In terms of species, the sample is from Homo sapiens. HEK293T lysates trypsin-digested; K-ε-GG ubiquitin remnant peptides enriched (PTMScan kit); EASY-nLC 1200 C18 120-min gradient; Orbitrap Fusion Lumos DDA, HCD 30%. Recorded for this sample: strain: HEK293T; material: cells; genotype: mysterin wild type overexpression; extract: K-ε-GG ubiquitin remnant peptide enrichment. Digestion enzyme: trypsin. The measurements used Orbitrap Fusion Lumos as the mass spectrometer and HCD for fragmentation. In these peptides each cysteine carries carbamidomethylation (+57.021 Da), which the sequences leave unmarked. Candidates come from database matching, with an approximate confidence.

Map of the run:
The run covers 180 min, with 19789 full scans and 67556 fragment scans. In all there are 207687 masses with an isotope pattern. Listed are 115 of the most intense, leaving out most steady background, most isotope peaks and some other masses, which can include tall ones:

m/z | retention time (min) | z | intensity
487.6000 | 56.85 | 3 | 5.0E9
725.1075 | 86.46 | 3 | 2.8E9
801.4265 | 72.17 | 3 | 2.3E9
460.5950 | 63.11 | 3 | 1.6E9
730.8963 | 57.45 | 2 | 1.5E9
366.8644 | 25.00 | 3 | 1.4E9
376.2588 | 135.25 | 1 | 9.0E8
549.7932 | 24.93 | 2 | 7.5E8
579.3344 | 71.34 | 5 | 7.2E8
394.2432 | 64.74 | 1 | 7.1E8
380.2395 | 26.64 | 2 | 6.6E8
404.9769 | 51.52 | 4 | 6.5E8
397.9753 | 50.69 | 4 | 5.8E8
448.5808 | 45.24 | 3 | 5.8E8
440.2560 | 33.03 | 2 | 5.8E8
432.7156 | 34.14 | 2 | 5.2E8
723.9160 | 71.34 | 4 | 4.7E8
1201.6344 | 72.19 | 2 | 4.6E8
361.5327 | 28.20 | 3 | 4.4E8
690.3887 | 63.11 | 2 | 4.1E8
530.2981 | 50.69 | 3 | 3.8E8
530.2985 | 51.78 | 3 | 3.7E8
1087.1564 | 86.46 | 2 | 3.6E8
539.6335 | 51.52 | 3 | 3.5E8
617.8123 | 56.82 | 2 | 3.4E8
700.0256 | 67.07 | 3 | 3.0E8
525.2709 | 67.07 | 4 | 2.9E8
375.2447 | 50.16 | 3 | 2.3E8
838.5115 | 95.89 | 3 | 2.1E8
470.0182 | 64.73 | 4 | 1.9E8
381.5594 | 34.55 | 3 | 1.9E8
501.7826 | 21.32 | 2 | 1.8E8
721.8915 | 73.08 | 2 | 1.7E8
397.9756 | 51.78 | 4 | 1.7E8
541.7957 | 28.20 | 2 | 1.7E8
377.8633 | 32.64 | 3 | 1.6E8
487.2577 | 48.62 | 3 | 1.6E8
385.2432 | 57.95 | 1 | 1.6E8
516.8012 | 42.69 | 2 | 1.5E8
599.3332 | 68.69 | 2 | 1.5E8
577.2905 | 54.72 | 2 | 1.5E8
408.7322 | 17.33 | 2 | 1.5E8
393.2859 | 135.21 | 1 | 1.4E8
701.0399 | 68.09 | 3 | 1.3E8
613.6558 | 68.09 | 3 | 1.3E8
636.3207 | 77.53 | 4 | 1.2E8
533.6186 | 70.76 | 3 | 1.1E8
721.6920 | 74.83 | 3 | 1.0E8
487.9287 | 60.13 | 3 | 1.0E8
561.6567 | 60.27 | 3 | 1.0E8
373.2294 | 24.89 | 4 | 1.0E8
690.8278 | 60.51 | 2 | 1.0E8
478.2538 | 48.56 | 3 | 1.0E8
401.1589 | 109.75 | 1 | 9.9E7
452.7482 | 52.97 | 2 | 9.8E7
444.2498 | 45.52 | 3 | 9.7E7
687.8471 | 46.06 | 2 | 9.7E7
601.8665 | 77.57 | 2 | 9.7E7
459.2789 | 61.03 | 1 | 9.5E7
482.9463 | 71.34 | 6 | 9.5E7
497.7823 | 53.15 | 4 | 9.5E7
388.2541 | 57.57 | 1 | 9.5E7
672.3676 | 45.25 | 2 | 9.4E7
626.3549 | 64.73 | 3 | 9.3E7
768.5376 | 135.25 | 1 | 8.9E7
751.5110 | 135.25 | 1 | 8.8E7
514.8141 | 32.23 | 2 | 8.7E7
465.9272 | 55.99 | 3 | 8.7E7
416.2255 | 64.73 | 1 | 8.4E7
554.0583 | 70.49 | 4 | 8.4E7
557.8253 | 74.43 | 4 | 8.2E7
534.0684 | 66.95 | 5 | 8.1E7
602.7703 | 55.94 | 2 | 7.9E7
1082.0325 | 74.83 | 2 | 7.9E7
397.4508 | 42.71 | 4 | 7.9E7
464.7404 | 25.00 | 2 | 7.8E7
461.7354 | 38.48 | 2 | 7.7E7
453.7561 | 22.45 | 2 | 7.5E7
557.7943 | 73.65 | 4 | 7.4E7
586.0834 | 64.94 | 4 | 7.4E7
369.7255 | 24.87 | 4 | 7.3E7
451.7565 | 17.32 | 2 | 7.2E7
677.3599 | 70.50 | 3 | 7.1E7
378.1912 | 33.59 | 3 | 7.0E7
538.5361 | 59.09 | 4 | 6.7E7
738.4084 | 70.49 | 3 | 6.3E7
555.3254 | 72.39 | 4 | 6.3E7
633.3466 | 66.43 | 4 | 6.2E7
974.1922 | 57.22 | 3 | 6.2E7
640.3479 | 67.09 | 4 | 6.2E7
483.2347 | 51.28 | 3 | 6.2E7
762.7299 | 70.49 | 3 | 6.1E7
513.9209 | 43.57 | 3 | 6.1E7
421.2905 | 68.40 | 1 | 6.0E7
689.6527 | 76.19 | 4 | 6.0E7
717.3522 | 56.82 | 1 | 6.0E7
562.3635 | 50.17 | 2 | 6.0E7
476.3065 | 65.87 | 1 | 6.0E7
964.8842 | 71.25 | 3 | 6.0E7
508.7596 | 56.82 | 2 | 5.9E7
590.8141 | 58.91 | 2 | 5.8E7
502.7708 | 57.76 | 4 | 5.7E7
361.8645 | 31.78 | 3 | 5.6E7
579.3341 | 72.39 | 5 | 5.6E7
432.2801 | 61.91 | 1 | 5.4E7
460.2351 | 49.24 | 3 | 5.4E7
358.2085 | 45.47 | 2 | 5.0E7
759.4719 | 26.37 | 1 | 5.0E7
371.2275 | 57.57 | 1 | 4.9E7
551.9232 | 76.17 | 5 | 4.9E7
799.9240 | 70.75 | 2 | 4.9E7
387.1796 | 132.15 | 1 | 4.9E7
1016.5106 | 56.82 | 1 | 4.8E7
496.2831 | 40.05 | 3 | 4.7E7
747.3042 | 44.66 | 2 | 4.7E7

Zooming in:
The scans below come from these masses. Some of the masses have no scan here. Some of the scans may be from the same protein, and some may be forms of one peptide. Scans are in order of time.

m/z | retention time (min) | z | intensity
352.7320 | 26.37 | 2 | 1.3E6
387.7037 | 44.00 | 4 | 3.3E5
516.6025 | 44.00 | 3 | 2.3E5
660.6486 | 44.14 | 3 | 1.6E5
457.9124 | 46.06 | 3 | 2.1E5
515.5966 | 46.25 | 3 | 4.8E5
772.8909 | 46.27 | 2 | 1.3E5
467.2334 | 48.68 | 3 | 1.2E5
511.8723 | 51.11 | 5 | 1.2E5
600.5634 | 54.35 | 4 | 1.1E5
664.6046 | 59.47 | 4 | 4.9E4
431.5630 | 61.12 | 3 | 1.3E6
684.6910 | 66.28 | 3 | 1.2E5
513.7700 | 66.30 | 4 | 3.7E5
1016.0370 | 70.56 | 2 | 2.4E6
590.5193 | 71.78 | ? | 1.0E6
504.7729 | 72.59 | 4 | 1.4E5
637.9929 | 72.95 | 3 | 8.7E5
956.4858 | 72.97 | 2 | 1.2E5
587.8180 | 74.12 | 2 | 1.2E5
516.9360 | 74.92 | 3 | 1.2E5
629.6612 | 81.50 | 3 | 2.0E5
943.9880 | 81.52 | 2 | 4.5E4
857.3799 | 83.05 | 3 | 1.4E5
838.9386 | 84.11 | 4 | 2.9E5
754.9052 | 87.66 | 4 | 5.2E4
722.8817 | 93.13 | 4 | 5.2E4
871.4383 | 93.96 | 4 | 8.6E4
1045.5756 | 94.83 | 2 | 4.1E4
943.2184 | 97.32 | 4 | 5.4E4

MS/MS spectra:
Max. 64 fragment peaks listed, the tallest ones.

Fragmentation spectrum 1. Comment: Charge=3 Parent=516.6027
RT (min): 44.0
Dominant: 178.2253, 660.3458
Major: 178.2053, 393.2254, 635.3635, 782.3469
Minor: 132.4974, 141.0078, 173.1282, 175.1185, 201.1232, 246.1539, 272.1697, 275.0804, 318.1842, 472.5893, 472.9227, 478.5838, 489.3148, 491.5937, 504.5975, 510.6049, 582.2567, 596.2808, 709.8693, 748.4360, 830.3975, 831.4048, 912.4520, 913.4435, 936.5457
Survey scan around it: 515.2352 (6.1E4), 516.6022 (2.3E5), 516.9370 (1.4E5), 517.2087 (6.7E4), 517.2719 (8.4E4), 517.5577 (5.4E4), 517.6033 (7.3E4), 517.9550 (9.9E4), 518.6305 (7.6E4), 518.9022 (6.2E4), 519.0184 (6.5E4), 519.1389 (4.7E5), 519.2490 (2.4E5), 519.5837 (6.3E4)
Top hit: EVDRNEGLK(gg)FAR
Match probability: 0.99
Protein: Ras-related protein Rab-18 (RAB18, Q9NP72)
Peak labels:
ion	m/z
y1	175.12
a2	201.12
y2	246.15
y4²⁺	318.18
y3	393.23
prec-H2O³⁺	510.60
b5-H2O	596.28
y4	635.36
y10²⁺	660.35
y11²⁺	709.87
y5	748.44
b7-H2O	782.35
b8	913.44

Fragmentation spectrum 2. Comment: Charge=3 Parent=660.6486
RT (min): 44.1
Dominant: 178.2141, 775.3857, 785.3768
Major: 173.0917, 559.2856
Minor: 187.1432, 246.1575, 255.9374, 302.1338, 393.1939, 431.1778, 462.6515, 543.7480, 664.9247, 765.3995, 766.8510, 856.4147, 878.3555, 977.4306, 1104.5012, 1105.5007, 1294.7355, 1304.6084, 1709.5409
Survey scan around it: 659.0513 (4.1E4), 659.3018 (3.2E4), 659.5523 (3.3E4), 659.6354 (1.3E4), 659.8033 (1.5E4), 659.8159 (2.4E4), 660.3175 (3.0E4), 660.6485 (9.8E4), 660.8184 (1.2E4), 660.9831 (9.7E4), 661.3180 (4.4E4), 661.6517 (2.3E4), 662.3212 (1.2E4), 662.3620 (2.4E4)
Top hit: TAEEPPQEK(gg)APEPTDAR
Match probability: 0.90
Protein: 17S U2 SnRNP complex component HTATSF1 (HTATSF1, O43719)
Peak labels:
ion	m/z
b2	173.09
y2	246.16
b3	302.13
y7²⁺	393.19
b4	431.18
y5	559.29
y13²⁺	775.39
y7	785.38
y8	856.41

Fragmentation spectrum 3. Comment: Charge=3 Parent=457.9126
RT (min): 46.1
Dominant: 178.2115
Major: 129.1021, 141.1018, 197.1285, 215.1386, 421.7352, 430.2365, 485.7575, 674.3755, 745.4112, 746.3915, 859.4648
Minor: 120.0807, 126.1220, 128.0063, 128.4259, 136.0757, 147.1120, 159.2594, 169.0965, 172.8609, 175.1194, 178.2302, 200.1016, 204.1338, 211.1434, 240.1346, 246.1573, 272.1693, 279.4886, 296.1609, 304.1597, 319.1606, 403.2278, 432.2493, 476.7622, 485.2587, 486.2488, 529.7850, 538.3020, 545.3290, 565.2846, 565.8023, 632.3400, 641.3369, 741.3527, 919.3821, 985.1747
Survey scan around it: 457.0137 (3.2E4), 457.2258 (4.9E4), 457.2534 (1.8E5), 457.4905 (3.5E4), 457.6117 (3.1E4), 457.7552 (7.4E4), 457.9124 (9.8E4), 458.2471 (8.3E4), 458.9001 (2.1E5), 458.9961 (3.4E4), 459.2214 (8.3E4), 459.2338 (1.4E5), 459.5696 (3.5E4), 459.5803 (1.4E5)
Top hit: ELAAQLNEEAKR
Match probability: 0.85
Protein: FACT complex subunit SPT16 (SUPT16H, Q9Y5B9)
Peak labels:
ion	m/z
y1	175.12
a2	215.14
b3-H2O	296.16
y7²⁺	430.24
y8-H2O²⁺	485.26
y8-NH3²⁺	485.76
y9²⁺	529.79
y5	632.34
y7	859.46

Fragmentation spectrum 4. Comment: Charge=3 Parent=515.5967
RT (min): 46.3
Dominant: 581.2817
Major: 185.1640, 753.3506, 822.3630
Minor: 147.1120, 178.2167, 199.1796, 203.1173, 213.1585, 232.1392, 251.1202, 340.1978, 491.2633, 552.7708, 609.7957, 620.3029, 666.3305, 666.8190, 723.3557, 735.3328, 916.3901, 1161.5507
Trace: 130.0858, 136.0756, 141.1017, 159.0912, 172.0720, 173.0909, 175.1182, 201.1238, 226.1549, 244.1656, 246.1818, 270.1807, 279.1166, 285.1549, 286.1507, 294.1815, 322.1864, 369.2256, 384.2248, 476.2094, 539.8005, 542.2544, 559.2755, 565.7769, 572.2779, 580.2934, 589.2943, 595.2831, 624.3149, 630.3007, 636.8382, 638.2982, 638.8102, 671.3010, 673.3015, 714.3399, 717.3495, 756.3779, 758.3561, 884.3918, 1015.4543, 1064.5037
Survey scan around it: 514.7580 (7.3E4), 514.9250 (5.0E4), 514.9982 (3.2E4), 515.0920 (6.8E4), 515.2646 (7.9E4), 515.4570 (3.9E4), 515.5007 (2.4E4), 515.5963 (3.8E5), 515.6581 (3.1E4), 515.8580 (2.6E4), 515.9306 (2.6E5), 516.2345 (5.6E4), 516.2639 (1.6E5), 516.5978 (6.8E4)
Top hit: VLGNPK(gg)SDEMNVK
Match probability: 0.99
Protein: Myosin light polypeptide 6 (MYL6, P60660)
Peak labels:
ion	m/z
y1-NH3	130.09
y1	147.11
int. GN	172.07
a2	185.16
b2	213.16
y2	246.18
b3	270.18
int. LGN	285.15
int. PK(gg)	340.20
b4	384.22
y4	491.26
int. PK(gg)SD	542.25
y9-H2O²⁺	572.28
y9²⁺	581.28
y5	620.30
y10²⁺	638.30
y11²⁺	666.82
int. PK(gg)SDE	671.30
y12-H2O²⁺	714.34
y12²⁺	723.36
y6	735.33
y7	822.36
y8	1064.50
y9	1161.55

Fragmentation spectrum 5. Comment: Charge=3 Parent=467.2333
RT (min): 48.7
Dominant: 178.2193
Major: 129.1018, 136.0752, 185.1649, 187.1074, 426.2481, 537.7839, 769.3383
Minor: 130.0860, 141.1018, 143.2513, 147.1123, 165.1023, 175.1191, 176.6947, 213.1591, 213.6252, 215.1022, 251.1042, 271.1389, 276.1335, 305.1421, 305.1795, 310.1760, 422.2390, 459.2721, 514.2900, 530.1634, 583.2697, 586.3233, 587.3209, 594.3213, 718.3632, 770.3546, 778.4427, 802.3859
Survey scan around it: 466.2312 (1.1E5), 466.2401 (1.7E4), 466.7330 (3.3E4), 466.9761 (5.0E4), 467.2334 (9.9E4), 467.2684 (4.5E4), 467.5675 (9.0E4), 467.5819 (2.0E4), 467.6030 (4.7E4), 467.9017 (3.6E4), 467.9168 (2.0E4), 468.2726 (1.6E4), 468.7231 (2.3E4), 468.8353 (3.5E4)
Top hit: FQLK(gg)GEYDASK
Match probability: 0.99
Protein: 17S U2 SnRNP complex component HTATSF1 (HTATSF1, O43719)
Peak labels:
ion	m/z
y1-H2O	129.10
y1-NH3	130.09
imm. Y	136.08
y1	147.11
b2	276.13
y3	305.18
y5	583.27
y7	769.34

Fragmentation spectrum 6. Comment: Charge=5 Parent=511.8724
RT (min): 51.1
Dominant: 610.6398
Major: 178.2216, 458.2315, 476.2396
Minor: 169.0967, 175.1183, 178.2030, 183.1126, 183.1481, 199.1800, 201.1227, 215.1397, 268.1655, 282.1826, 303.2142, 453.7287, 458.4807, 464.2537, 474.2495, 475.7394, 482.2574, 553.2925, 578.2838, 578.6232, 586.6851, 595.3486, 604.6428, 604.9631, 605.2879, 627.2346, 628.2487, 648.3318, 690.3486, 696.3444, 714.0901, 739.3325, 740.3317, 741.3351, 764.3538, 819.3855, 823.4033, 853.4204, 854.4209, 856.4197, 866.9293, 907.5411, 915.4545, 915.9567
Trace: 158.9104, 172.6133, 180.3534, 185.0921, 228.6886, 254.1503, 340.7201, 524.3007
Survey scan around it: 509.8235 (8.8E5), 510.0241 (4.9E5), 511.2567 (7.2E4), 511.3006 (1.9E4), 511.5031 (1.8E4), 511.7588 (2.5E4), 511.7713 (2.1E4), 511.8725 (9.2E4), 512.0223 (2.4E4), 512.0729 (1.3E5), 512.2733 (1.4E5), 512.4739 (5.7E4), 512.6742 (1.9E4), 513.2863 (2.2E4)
Top hit: EVVATLLPSAK(gg)EQQKEEEEKR
Match probability: 0.60
Alternatives: EVVATLLPSAKEQQK(gg)EEEEKR [0.25]
The fragments leave the site open.
Protein: Motile sperm domain-containing protein 1 (MOSPD1, Q9UJG1)
Peak labels under the best match:
ion	m/z
y1	175.12
a2	201.12
y2	303.21
y7²⁺	474.25
b5-H2O	482.26
y13³⁺	578.28
y13³⁺ 13C	578.62
b6-H2O	595.35
y14³⁺	610.64
y15³⁺	648.33
y5	690.35
y6	819.39
y12²⁺	823.40
y13²⁺	866.93
y14²⁺	915.45
y14²⁺ 13C	915.96

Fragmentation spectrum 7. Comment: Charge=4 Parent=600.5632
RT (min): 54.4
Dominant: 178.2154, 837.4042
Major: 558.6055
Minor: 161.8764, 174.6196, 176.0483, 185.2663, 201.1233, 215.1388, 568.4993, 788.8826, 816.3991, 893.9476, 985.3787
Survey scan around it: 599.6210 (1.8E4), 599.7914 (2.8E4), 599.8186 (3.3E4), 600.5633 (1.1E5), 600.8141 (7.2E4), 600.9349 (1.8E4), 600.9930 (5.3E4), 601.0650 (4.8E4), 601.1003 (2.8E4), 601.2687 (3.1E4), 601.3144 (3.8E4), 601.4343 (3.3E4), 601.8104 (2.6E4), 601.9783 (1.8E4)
Top hit: EVVATLLPSAKEQQK(gg)EEEEK
Match probability: 0.30
Alternatives: EVVATLLPSAK(gg)EQQKEEEEK [0.25]; EVVATLLPSAKEQQKEEEEK(gg) [0.05]
The fragments leave the site open.
Protein: Motile sperm domain-containing protein 1 (MOSPD1, Q9UJG1), if the peptide is right
Peak labels under the best match:
ion	m/z
a2	201.12
int. TL	215.14
y13³⁺	558.61
y12²⁺	788.88
y13²⁺	837.40
y14²⁺	893.95

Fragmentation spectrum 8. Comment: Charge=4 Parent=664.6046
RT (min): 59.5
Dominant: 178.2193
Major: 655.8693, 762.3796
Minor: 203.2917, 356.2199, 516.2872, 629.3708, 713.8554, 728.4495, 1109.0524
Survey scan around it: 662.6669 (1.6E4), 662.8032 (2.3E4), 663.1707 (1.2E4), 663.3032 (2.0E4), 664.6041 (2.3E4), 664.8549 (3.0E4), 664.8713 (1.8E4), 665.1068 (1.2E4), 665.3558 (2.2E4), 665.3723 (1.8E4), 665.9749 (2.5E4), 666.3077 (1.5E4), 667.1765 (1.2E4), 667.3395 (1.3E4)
Top hit: EAEEK(gg)EKEGIVKQDSLVINLNR
Match probability: 0.20
Alternatives: EAEEKEK(gg)EGIVKQDSLVINLNR [0.20]; EAEEKEKEGIVK(gg)QDSLVINLNR [0.20]
The fragments leave the site open.
Protein: FACT complex subunit SPT16 (SUPT16H, Q9Y5B9), if the peptide is right
Peak labels under the best match:
ion	m/z
y4	516.29
y5	629.37
y6	728.45

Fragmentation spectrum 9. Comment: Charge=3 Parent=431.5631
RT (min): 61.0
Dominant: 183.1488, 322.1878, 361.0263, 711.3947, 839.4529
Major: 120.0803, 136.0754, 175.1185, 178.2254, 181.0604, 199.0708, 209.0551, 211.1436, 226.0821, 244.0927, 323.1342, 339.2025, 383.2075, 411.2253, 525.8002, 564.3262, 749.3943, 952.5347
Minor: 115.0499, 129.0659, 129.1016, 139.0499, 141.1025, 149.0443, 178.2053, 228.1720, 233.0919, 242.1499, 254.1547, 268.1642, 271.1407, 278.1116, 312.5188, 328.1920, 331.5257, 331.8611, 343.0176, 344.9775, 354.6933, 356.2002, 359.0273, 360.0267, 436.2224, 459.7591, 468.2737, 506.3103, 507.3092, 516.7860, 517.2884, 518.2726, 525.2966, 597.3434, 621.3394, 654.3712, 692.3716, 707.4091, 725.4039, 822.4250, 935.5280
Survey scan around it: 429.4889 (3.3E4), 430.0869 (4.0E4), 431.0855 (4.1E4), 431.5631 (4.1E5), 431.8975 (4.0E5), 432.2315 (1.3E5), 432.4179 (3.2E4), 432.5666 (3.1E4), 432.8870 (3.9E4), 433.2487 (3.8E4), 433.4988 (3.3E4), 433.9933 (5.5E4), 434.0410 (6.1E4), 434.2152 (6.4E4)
Top hit: ENPLQFK(gg)FR
Match probability: 0.99
Protein: Ezrin (EZR, P15311) (or a close relative)
Peak labels:
ion	m/z
imm. F	120.08
y1	175.12
int. PL-CO	183.15
int. PL	211.14
b2-H2O	226.08
int. LQ	242.15
b2	244.09
y2	322.19
b3-H2O	323.13
int. PLQ	339.20
y4²⁺	356.20
b4-H2O	436.22
y7-NH3²⁺	516.79
int. QFK(gg)	518.27
y7²⁺	525.30
y3	564.33
y4	711.39
y5-NH3	822.43
y5	839.45
y6	952.53

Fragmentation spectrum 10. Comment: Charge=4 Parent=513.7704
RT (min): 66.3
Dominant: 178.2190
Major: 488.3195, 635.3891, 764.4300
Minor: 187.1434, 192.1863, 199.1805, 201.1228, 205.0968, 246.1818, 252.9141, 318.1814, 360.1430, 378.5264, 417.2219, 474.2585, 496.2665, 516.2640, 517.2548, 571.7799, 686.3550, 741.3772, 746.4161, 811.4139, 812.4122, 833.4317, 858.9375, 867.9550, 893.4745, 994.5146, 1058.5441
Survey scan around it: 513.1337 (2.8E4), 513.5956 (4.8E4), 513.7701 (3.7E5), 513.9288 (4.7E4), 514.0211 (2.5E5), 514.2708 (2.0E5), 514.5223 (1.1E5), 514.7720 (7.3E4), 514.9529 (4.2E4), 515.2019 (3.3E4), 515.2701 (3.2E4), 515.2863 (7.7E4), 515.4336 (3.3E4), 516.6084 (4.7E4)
Top hit: FGIIMRDPQTEEFK(gg)VK
Match probability: 0.99
Protein: 17S U2 SnRNP complex component HTATSF1 (HTATSF1, O43719)
Peak labels:
ion	m/z
b2	205.10
y2	246.18
b3	318.18
int. TEE	360.14
b7²⁺	417.22
y3	488.32
int. IMRD	516.26
b10-NH3²⁺	571.78
y4	635.39
y5-H2O	746.42
y5	764.43
y12²⁺	811.41
b7	833.43
y13-H2O²⁺	858.94
y13²⁺	867.96
y6	893.47
y7	994.51
b9	1058.54

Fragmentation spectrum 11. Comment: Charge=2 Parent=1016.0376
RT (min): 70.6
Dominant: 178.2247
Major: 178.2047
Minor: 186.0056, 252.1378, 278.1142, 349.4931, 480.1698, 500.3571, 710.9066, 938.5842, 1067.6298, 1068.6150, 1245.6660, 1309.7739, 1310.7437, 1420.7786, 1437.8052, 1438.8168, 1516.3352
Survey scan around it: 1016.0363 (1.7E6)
Top hit: unknown

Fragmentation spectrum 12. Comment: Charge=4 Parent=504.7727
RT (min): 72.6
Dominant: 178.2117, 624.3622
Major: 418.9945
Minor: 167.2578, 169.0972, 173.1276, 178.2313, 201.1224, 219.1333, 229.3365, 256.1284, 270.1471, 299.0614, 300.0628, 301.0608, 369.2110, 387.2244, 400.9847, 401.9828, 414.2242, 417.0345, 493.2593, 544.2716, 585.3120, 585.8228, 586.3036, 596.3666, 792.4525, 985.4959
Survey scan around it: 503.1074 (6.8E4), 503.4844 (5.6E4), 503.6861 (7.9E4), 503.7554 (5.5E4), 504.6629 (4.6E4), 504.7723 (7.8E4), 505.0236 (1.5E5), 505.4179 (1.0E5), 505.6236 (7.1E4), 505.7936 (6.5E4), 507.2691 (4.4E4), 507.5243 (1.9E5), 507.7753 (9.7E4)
Top hit: TVVAEYAIALAQK(gg)HMTR
Match probability: 0.90
Protein: Superkiller complex protein 2 (SKIC2, Q15477)
Peak labels:
ion	m/z
a2	173.13
b2	201.12
y9²⁺	585.31
y7	985.50

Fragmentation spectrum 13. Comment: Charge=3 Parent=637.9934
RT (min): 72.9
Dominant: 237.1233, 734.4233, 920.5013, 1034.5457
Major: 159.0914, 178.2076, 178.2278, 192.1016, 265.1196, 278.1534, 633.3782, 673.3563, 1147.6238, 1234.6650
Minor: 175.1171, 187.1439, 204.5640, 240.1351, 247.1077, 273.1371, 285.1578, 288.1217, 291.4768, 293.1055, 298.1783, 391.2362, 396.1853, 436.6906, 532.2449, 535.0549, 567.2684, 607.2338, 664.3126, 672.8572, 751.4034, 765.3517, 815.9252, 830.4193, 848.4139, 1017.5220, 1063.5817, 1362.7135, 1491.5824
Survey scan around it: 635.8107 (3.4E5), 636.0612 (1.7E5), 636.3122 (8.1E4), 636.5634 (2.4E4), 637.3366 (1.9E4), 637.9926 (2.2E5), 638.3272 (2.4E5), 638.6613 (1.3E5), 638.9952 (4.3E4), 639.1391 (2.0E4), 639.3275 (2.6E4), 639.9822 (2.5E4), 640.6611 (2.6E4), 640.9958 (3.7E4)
Top hit: YTEGVQSLNWTK(gg)IMK
Match probability: 0.99
Protein: FACT complex subunit SPT16 (SUPT16H, Q9Y5B9)
Peak labels:
ion	m/z
imm. W	159.09
a2	237.12
b2-H2O	247.11
b2	265.12
y2	278.15
int. GVQ	285.16
int. TEG	288.12
y3	391.24
b5-H2O	532.24
y4	633.38
y10-H2O²⁺	672.86
y10-NH3²⁺	673.36
y5	734.42
y12-NH3²⁺	751.40
b7	765.35
y13-NH3²⁺	815.93
y6	920.50
y7-NH3	1017.52
y7	1034.55
y8	1147.62
y9	1234.67
y10	1362.71

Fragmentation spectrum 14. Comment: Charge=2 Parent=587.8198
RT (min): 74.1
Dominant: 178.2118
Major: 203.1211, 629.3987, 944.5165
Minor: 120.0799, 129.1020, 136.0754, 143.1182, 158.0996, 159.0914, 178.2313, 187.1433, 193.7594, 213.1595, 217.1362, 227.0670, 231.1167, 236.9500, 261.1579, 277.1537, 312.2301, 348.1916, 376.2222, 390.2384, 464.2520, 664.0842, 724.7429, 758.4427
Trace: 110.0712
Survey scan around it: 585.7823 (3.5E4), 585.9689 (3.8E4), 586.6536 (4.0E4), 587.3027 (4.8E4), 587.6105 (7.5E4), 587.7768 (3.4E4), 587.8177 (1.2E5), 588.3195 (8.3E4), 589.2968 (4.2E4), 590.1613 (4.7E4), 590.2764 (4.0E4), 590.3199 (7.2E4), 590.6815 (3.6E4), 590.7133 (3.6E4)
Top hit: unknown

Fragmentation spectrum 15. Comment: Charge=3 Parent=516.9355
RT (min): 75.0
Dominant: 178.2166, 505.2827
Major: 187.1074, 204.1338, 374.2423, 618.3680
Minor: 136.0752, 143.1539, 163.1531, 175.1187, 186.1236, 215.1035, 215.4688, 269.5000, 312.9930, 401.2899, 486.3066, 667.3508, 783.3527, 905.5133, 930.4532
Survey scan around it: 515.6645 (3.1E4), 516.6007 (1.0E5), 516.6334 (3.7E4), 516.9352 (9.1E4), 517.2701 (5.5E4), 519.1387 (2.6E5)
Top hit: unknown

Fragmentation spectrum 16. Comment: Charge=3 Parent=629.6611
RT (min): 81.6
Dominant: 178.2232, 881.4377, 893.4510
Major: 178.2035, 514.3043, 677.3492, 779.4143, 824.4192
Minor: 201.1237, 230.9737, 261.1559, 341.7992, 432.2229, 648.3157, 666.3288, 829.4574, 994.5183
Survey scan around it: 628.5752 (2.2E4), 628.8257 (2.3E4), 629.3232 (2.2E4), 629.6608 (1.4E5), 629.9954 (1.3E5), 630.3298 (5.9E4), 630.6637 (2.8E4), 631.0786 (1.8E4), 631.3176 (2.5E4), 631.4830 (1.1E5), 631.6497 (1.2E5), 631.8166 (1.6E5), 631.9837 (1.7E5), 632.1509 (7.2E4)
Top hit: KGM(ox)VFSINLGFSDLTNK
Match probability: 0.99
Protein: FACT complex subunit SPT16 (SUPT16H, Q9Y5B9)
Peak labels:
ion	m/z
int. SI	201.12
y2	261.16
b4	432.22
b6-H2O	648.32
b6	666.33
y6	677.35
b7	779.41
y7	824.42
b8-CH4SO	829.46
y8	881.44
b8	893.45
y9	994.52

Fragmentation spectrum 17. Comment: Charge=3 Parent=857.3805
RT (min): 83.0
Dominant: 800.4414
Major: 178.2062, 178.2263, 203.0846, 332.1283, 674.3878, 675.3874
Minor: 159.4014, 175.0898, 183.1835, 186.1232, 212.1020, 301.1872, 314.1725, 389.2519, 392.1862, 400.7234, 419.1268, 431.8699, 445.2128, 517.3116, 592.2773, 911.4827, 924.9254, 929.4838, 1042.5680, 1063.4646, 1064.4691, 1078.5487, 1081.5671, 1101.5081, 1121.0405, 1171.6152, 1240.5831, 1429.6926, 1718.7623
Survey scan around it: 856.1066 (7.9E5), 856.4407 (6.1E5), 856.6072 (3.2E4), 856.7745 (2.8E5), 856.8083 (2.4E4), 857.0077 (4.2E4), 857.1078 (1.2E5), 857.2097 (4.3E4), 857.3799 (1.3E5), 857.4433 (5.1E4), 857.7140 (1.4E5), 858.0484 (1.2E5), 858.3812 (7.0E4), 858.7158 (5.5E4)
Top hit: MAELFMECEEEELEPWQK(gg)K
Match probability: 0.99
Protein: Zinc finger protein 280C (ZNF280C, Q8ND82) (or a close relative)
Peak labels:
ion	m/z
a2	175.09
b2	203.08
int. AEL	314.17
b3	332.13
y2	389.25
y5²⁺	400.72
b4	445.21
y3	517.31
b5	592.28
y5	800.44
y6-H2O	911.48
y6	929.48
y7	1042.57
y15²⁺	1063.46
y8	1171.62
y10	1429.69
y12	1718.76

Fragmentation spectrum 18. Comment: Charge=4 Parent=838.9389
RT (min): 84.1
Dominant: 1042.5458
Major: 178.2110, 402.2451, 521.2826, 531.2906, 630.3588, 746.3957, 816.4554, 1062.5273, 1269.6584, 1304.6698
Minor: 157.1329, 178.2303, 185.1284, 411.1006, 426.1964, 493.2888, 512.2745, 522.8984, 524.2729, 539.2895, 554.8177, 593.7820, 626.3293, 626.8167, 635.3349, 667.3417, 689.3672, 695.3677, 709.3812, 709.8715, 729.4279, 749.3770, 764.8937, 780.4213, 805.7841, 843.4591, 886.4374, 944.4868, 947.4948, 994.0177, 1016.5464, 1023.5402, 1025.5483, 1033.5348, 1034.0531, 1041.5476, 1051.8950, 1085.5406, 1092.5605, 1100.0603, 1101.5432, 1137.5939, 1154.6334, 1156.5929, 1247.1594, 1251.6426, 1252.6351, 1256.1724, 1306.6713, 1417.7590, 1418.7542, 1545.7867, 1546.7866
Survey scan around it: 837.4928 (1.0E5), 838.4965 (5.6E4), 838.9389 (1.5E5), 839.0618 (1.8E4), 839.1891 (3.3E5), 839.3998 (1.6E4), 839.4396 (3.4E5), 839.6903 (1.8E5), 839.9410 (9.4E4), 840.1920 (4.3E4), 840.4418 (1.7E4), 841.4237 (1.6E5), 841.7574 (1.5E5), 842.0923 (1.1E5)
Top hit: LAQAHPAGPPTLDPVNDLQLK(gg)DMSVVEGGLR
Match probability: 0.99
Protein: Superkiller complex protein 2 (SKIC2, Q15477)
Peak labels:
ion	m/z
a2	157.13
b2	185.13
y4	402.25
int. DPVN	426.20
a5	493.29
b11-H2O²⁺	512.27
b5	521.28
int. PPTLD	524.27
y5	531.29
b13-H2O²⁺	626.33
b13-NH3²⁺	626.82
y6	630.36
b13²⁺	635.33
int. PVNDLQ	667.34
b7	689.37
y18³⁺	695.37
y12²⁺	709.38
y7	729.43
b8	746.40
y13-NH3²⁺	764.89
y8	816.46
b9	843.46
y16²⁺	944.49
y9	947.49
y17²⁺	994.02
b11-H2O	1023.54
y18-H2O²⁺	1033.53
b11	1041.55
y18²⁺	1042.55
y10	1062.53
y19²⁺	1100.06
b12-NH3	1137.59
b12	1154.63
y20²⁺	1156.59
b13-H2O	1251.64
b13-NH3	1252.64
b13	1269.66
y11	1304.67
y12	1417.76
y12 13C	1418.75

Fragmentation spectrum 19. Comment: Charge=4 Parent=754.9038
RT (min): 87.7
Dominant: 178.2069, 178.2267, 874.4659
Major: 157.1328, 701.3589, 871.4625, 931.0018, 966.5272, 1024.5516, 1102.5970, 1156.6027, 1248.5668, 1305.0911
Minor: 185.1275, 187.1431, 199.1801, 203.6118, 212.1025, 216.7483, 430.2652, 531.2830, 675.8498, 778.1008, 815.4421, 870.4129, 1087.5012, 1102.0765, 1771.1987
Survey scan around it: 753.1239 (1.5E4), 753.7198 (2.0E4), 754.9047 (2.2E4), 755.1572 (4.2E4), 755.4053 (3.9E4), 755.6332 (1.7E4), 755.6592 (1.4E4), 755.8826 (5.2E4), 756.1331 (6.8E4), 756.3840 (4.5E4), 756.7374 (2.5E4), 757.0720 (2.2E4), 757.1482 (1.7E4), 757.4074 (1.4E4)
Top hit: KGTDLWLGVDALGLNIYEKDDK(gg)LTPK
Match probability: 0.35
Alternatives: KGTDLWLGVDALGLNIYEK(gg)DDKLTPK [0.35]; KGTDLWLGVDALGLNIYEKDDKLTPK(gg) [0.20]
The fragments leave the site open.
Protein: Ezrin (EZR, P15311)
Peak labels under the best match:
ion	m/z
y10²⁺	675.85
b6	701.36
b8	871.46
y14²⁺	874.47
y15²⁺	931.00
y16²⁺	966.53
y19²⁺	1102.08
b11	1156.60

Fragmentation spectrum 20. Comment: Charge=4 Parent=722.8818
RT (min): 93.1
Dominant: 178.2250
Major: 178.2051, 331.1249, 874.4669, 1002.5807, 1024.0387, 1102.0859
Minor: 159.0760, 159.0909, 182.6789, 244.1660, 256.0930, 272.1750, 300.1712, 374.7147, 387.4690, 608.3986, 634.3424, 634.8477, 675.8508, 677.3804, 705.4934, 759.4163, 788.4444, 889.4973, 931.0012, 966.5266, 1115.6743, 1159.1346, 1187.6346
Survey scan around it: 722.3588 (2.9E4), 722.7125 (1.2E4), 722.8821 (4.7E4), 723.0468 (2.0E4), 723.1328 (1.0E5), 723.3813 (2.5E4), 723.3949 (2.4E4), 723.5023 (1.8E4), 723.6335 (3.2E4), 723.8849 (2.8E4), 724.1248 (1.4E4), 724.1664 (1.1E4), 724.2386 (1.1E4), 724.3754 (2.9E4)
Top hit: GTDLWLGVDALGLNIYEK(gg)DDKLTPK
Match probability: 0.50
Alternatives: GTDLWLGVDALGLNIYEKDDK(gg)LTPK [0.40]
The fragments leave the site open.
Protein: Ezrin (EZR, P15311)
Peak labels under the best match:
ion	m/z
b2	159.08
imm. W	159.09
y2	244.17
b3-H2O	256.09
y10²⁺	675.85
y14²⁺	874.47
y15²⁺	931.00
y16²⁺	966.53
y17²⁺	1024.04
y19²⁺	1102.09
y9	1187.63

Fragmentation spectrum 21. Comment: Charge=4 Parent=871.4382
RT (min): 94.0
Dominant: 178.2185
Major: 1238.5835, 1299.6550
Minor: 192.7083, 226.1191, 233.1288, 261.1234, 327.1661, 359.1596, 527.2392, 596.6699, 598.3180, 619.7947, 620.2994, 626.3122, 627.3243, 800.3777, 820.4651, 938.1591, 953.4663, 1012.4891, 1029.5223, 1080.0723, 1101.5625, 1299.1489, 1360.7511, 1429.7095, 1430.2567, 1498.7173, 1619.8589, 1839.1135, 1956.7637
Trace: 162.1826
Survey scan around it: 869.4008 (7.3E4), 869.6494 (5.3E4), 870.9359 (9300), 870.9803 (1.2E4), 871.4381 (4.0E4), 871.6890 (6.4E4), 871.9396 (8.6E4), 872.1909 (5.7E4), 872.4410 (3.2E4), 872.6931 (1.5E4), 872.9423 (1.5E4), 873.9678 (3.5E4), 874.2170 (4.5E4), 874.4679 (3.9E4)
Top hit: GPATAEVPYPDDLVGFK(gg)LFLPEGPCDHTVVK
Match probability: 0.90
Protein: Superkiller complex protein 2 (SKIC2, Q15477)
Peak labels:
ion	m/z
b3	226.12
b4	327.17
b6	527.24
a7	598.32
y11²⁺	619.79
b7	626.31
y9	1012.49
y17²⁺	1029.52
y11	1238.58
y22²⁺	1299.15
y22²⁺ 13C	1299.66
y13	1498.72

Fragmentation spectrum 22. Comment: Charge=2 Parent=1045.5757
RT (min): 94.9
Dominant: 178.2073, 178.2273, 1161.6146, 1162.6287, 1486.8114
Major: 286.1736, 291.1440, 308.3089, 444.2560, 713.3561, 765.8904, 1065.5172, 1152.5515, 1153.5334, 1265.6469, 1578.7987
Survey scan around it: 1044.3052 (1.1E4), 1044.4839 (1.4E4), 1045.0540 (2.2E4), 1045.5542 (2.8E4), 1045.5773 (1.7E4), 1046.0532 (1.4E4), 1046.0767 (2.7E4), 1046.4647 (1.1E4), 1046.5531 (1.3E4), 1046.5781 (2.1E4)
Top hit: VVSIIAELLSTK(gg)TDMVEK
Match probability: 0.75
Alternatives: VVSIIAELLSTKTDMVEK(gg) [0.15]
The fragments leave the site open.
Protein: Unconventional myosin-Id (MYO1D, O94832)
Peak labels under the best match:
ion	m/z
b3	286.17
y8	1065.52
y9	1152.55
y10	1265.65
y13	1578.80

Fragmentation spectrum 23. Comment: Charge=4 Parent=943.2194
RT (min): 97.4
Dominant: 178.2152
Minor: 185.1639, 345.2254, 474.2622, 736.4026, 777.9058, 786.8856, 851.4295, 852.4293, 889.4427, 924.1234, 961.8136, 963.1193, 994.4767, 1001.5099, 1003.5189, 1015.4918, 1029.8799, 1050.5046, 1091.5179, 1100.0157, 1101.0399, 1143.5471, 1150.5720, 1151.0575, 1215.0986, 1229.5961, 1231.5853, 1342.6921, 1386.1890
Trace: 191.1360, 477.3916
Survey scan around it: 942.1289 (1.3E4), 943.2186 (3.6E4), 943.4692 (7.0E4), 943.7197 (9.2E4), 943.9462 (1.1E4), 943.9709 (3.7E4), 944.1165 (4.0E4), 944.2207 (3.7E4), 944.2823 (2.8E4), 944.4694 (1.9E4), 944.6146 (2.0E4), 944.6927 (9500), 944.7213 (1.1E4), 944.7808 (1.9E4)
Top hit: VLDFEHFLPMLQTVAK(gg)NKDQGTYEDYVEGLR
Match probability: 0.60
Alternatives: VLDFEHFLPMLQTVAKNK(gg)DQGTYEDYVEGLR [0.30]
The fragments leave the site open.
Protein: Myosin light polypeptide 6 (MYL6, P60660)
Peak labels under the best match:
ion	m/z
a2	185.16
y3	345.23
y4	474.26
y6	736.40
y7	851.43
y7 13C	852.43
b8	1001.51
y17²⁺	1050.50
y18-NH3²⁺	1091.52
y9	1143.55
y19²⁺	1150.57
b10	1229.60
b11	1342.69

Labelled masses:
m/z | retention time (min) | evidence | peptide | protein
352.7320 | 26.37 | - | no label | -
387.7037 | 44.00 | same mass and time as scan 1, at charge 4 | EVDRNEGLK(gg)FAR | RAB18
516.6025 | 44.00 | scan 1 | EVDRNEGLK(gg)FAR | RAB18
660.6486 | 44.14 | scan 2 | TAEEPPQEK(gg)APEPTDAR | HTATSF1
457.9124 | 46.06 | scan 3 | ELAAQLNEEAKR | SUPT16H
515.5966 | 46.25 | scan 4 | VLGNPK(gg)SDEMNVK | MYL6
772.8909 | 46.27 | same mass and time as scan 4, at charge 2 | VLGNPK(gg)SDEMNVK | MYL6
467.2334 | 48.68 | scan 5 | FQLK(gg)GEYDASK | HTATSF1
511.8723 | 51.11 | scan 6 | EVVATLLPSAK(gg)EQQKEEEEKR (site uncertain) | MOSPD1
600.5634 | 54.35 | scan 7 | EVVATLLPSAKEQQK(gg)EEEEK (only a guess) | MOSPD1, if the peptide is right
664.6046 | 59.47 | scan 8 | EAEEK(gg)EKEGIVKQDSLVINLNR (only a guess) | SUPT16H, if the peptide is right
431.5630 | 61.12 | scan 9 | ENPLQFK(gg)FR | EZR (or a close relative)
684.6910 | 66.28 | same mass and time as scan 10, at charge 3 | FGIIMRDPQTEEFK(gg)VK | HTATSF1
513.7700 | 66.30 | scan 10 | FGIIMRDPQTEEFK(gg)VK | HTATSF1
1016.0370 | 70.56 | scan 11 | no label | -
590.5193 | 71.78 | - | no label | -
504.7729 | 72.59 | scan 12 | TVVAEYAIALAQK(gg)HMTR | SKIC2
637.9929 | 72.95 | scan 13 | YTEGVQSLNWTK(gg)IMK | SUPT16H
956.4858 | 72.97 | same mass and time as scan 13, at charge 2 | YTEGVQSLNWTK(gg)IMK | SUPT16H
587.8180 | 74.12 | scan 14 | no label | -
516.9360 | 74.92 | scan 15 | no label | -
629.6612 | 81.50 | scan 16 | KGM(ox)VFSINLGFSDLTNK | SUPT16H
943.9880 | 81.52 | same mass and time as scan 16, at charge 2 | KGM(ox)VFSINLGFSDLTNK | SUPT16H
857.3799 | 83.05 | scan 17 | MAELFMECEEEELEPWQK(gg)K | ZNF280C (or a close relative)
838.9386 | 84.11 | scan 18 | LAQAHPAGPPTLDPVNDLQLK(gg)DMSVVEGGLR | SKIC2
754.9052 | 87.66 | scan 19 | KGTDLWLGVDALGLNIYEKDDK(gg)LTPK (site uncertain) | EZR
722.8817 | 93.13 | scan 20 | GTDLWLGVDALGLNIYEK(gg)DDKLTPK (site uncertain) | EZR
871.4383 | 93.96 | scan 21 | GPATAEVPYPDDLVGFK(gg)LFLPEGPCDHTVVK | SKIC2
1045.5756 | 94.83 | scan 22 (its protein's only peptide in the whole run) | VVSIIAELLSTK(gg)TDMVEK (site uncertain) | MYO1D (rests on one peptide)
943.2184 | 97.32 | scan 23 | VLDFEHFLPMLQTVAK(gg)NKDQGTYEDYVEGLR (site uncertain) | MYL6

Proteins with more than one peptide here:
- Scans 2, 5 and 10: 3 peptides of 17S U2 SnRNP complex component HTATSF1 (HTATSF1, O43719). These scans cover residues 96-112, 156-171 and 218-228 of its 755 residues.
- Scans 3, 13 and 16: 3 peptides of FACT complex subunit SPT16 (SUPT16H, Q9Y5B9). These scans cover residues 373-389, 480-491 and 893-907 of its 1047 residues. Scan 8 may belong here too.
- Scans 4 and 23: 2 peptides of Myosin light polypeptide 6 (MYL6, P60660). These scans cover residues 51-94 of its 151 residues.
- Scans 9, 19 and 20: 3 peptides of Ezrin (EZR, P15311). These scans cover residues 73-81 and 212-237 of its 586 residues. 1 of the peptides could also come from a close relative.
- Scans 12, 18 and 21: 3 peptides of Superkiller complex protein 2 (SKIC2, Q15477). These scans cover residues 339-355, 889-919 and 971-1001 of its 1246 residues.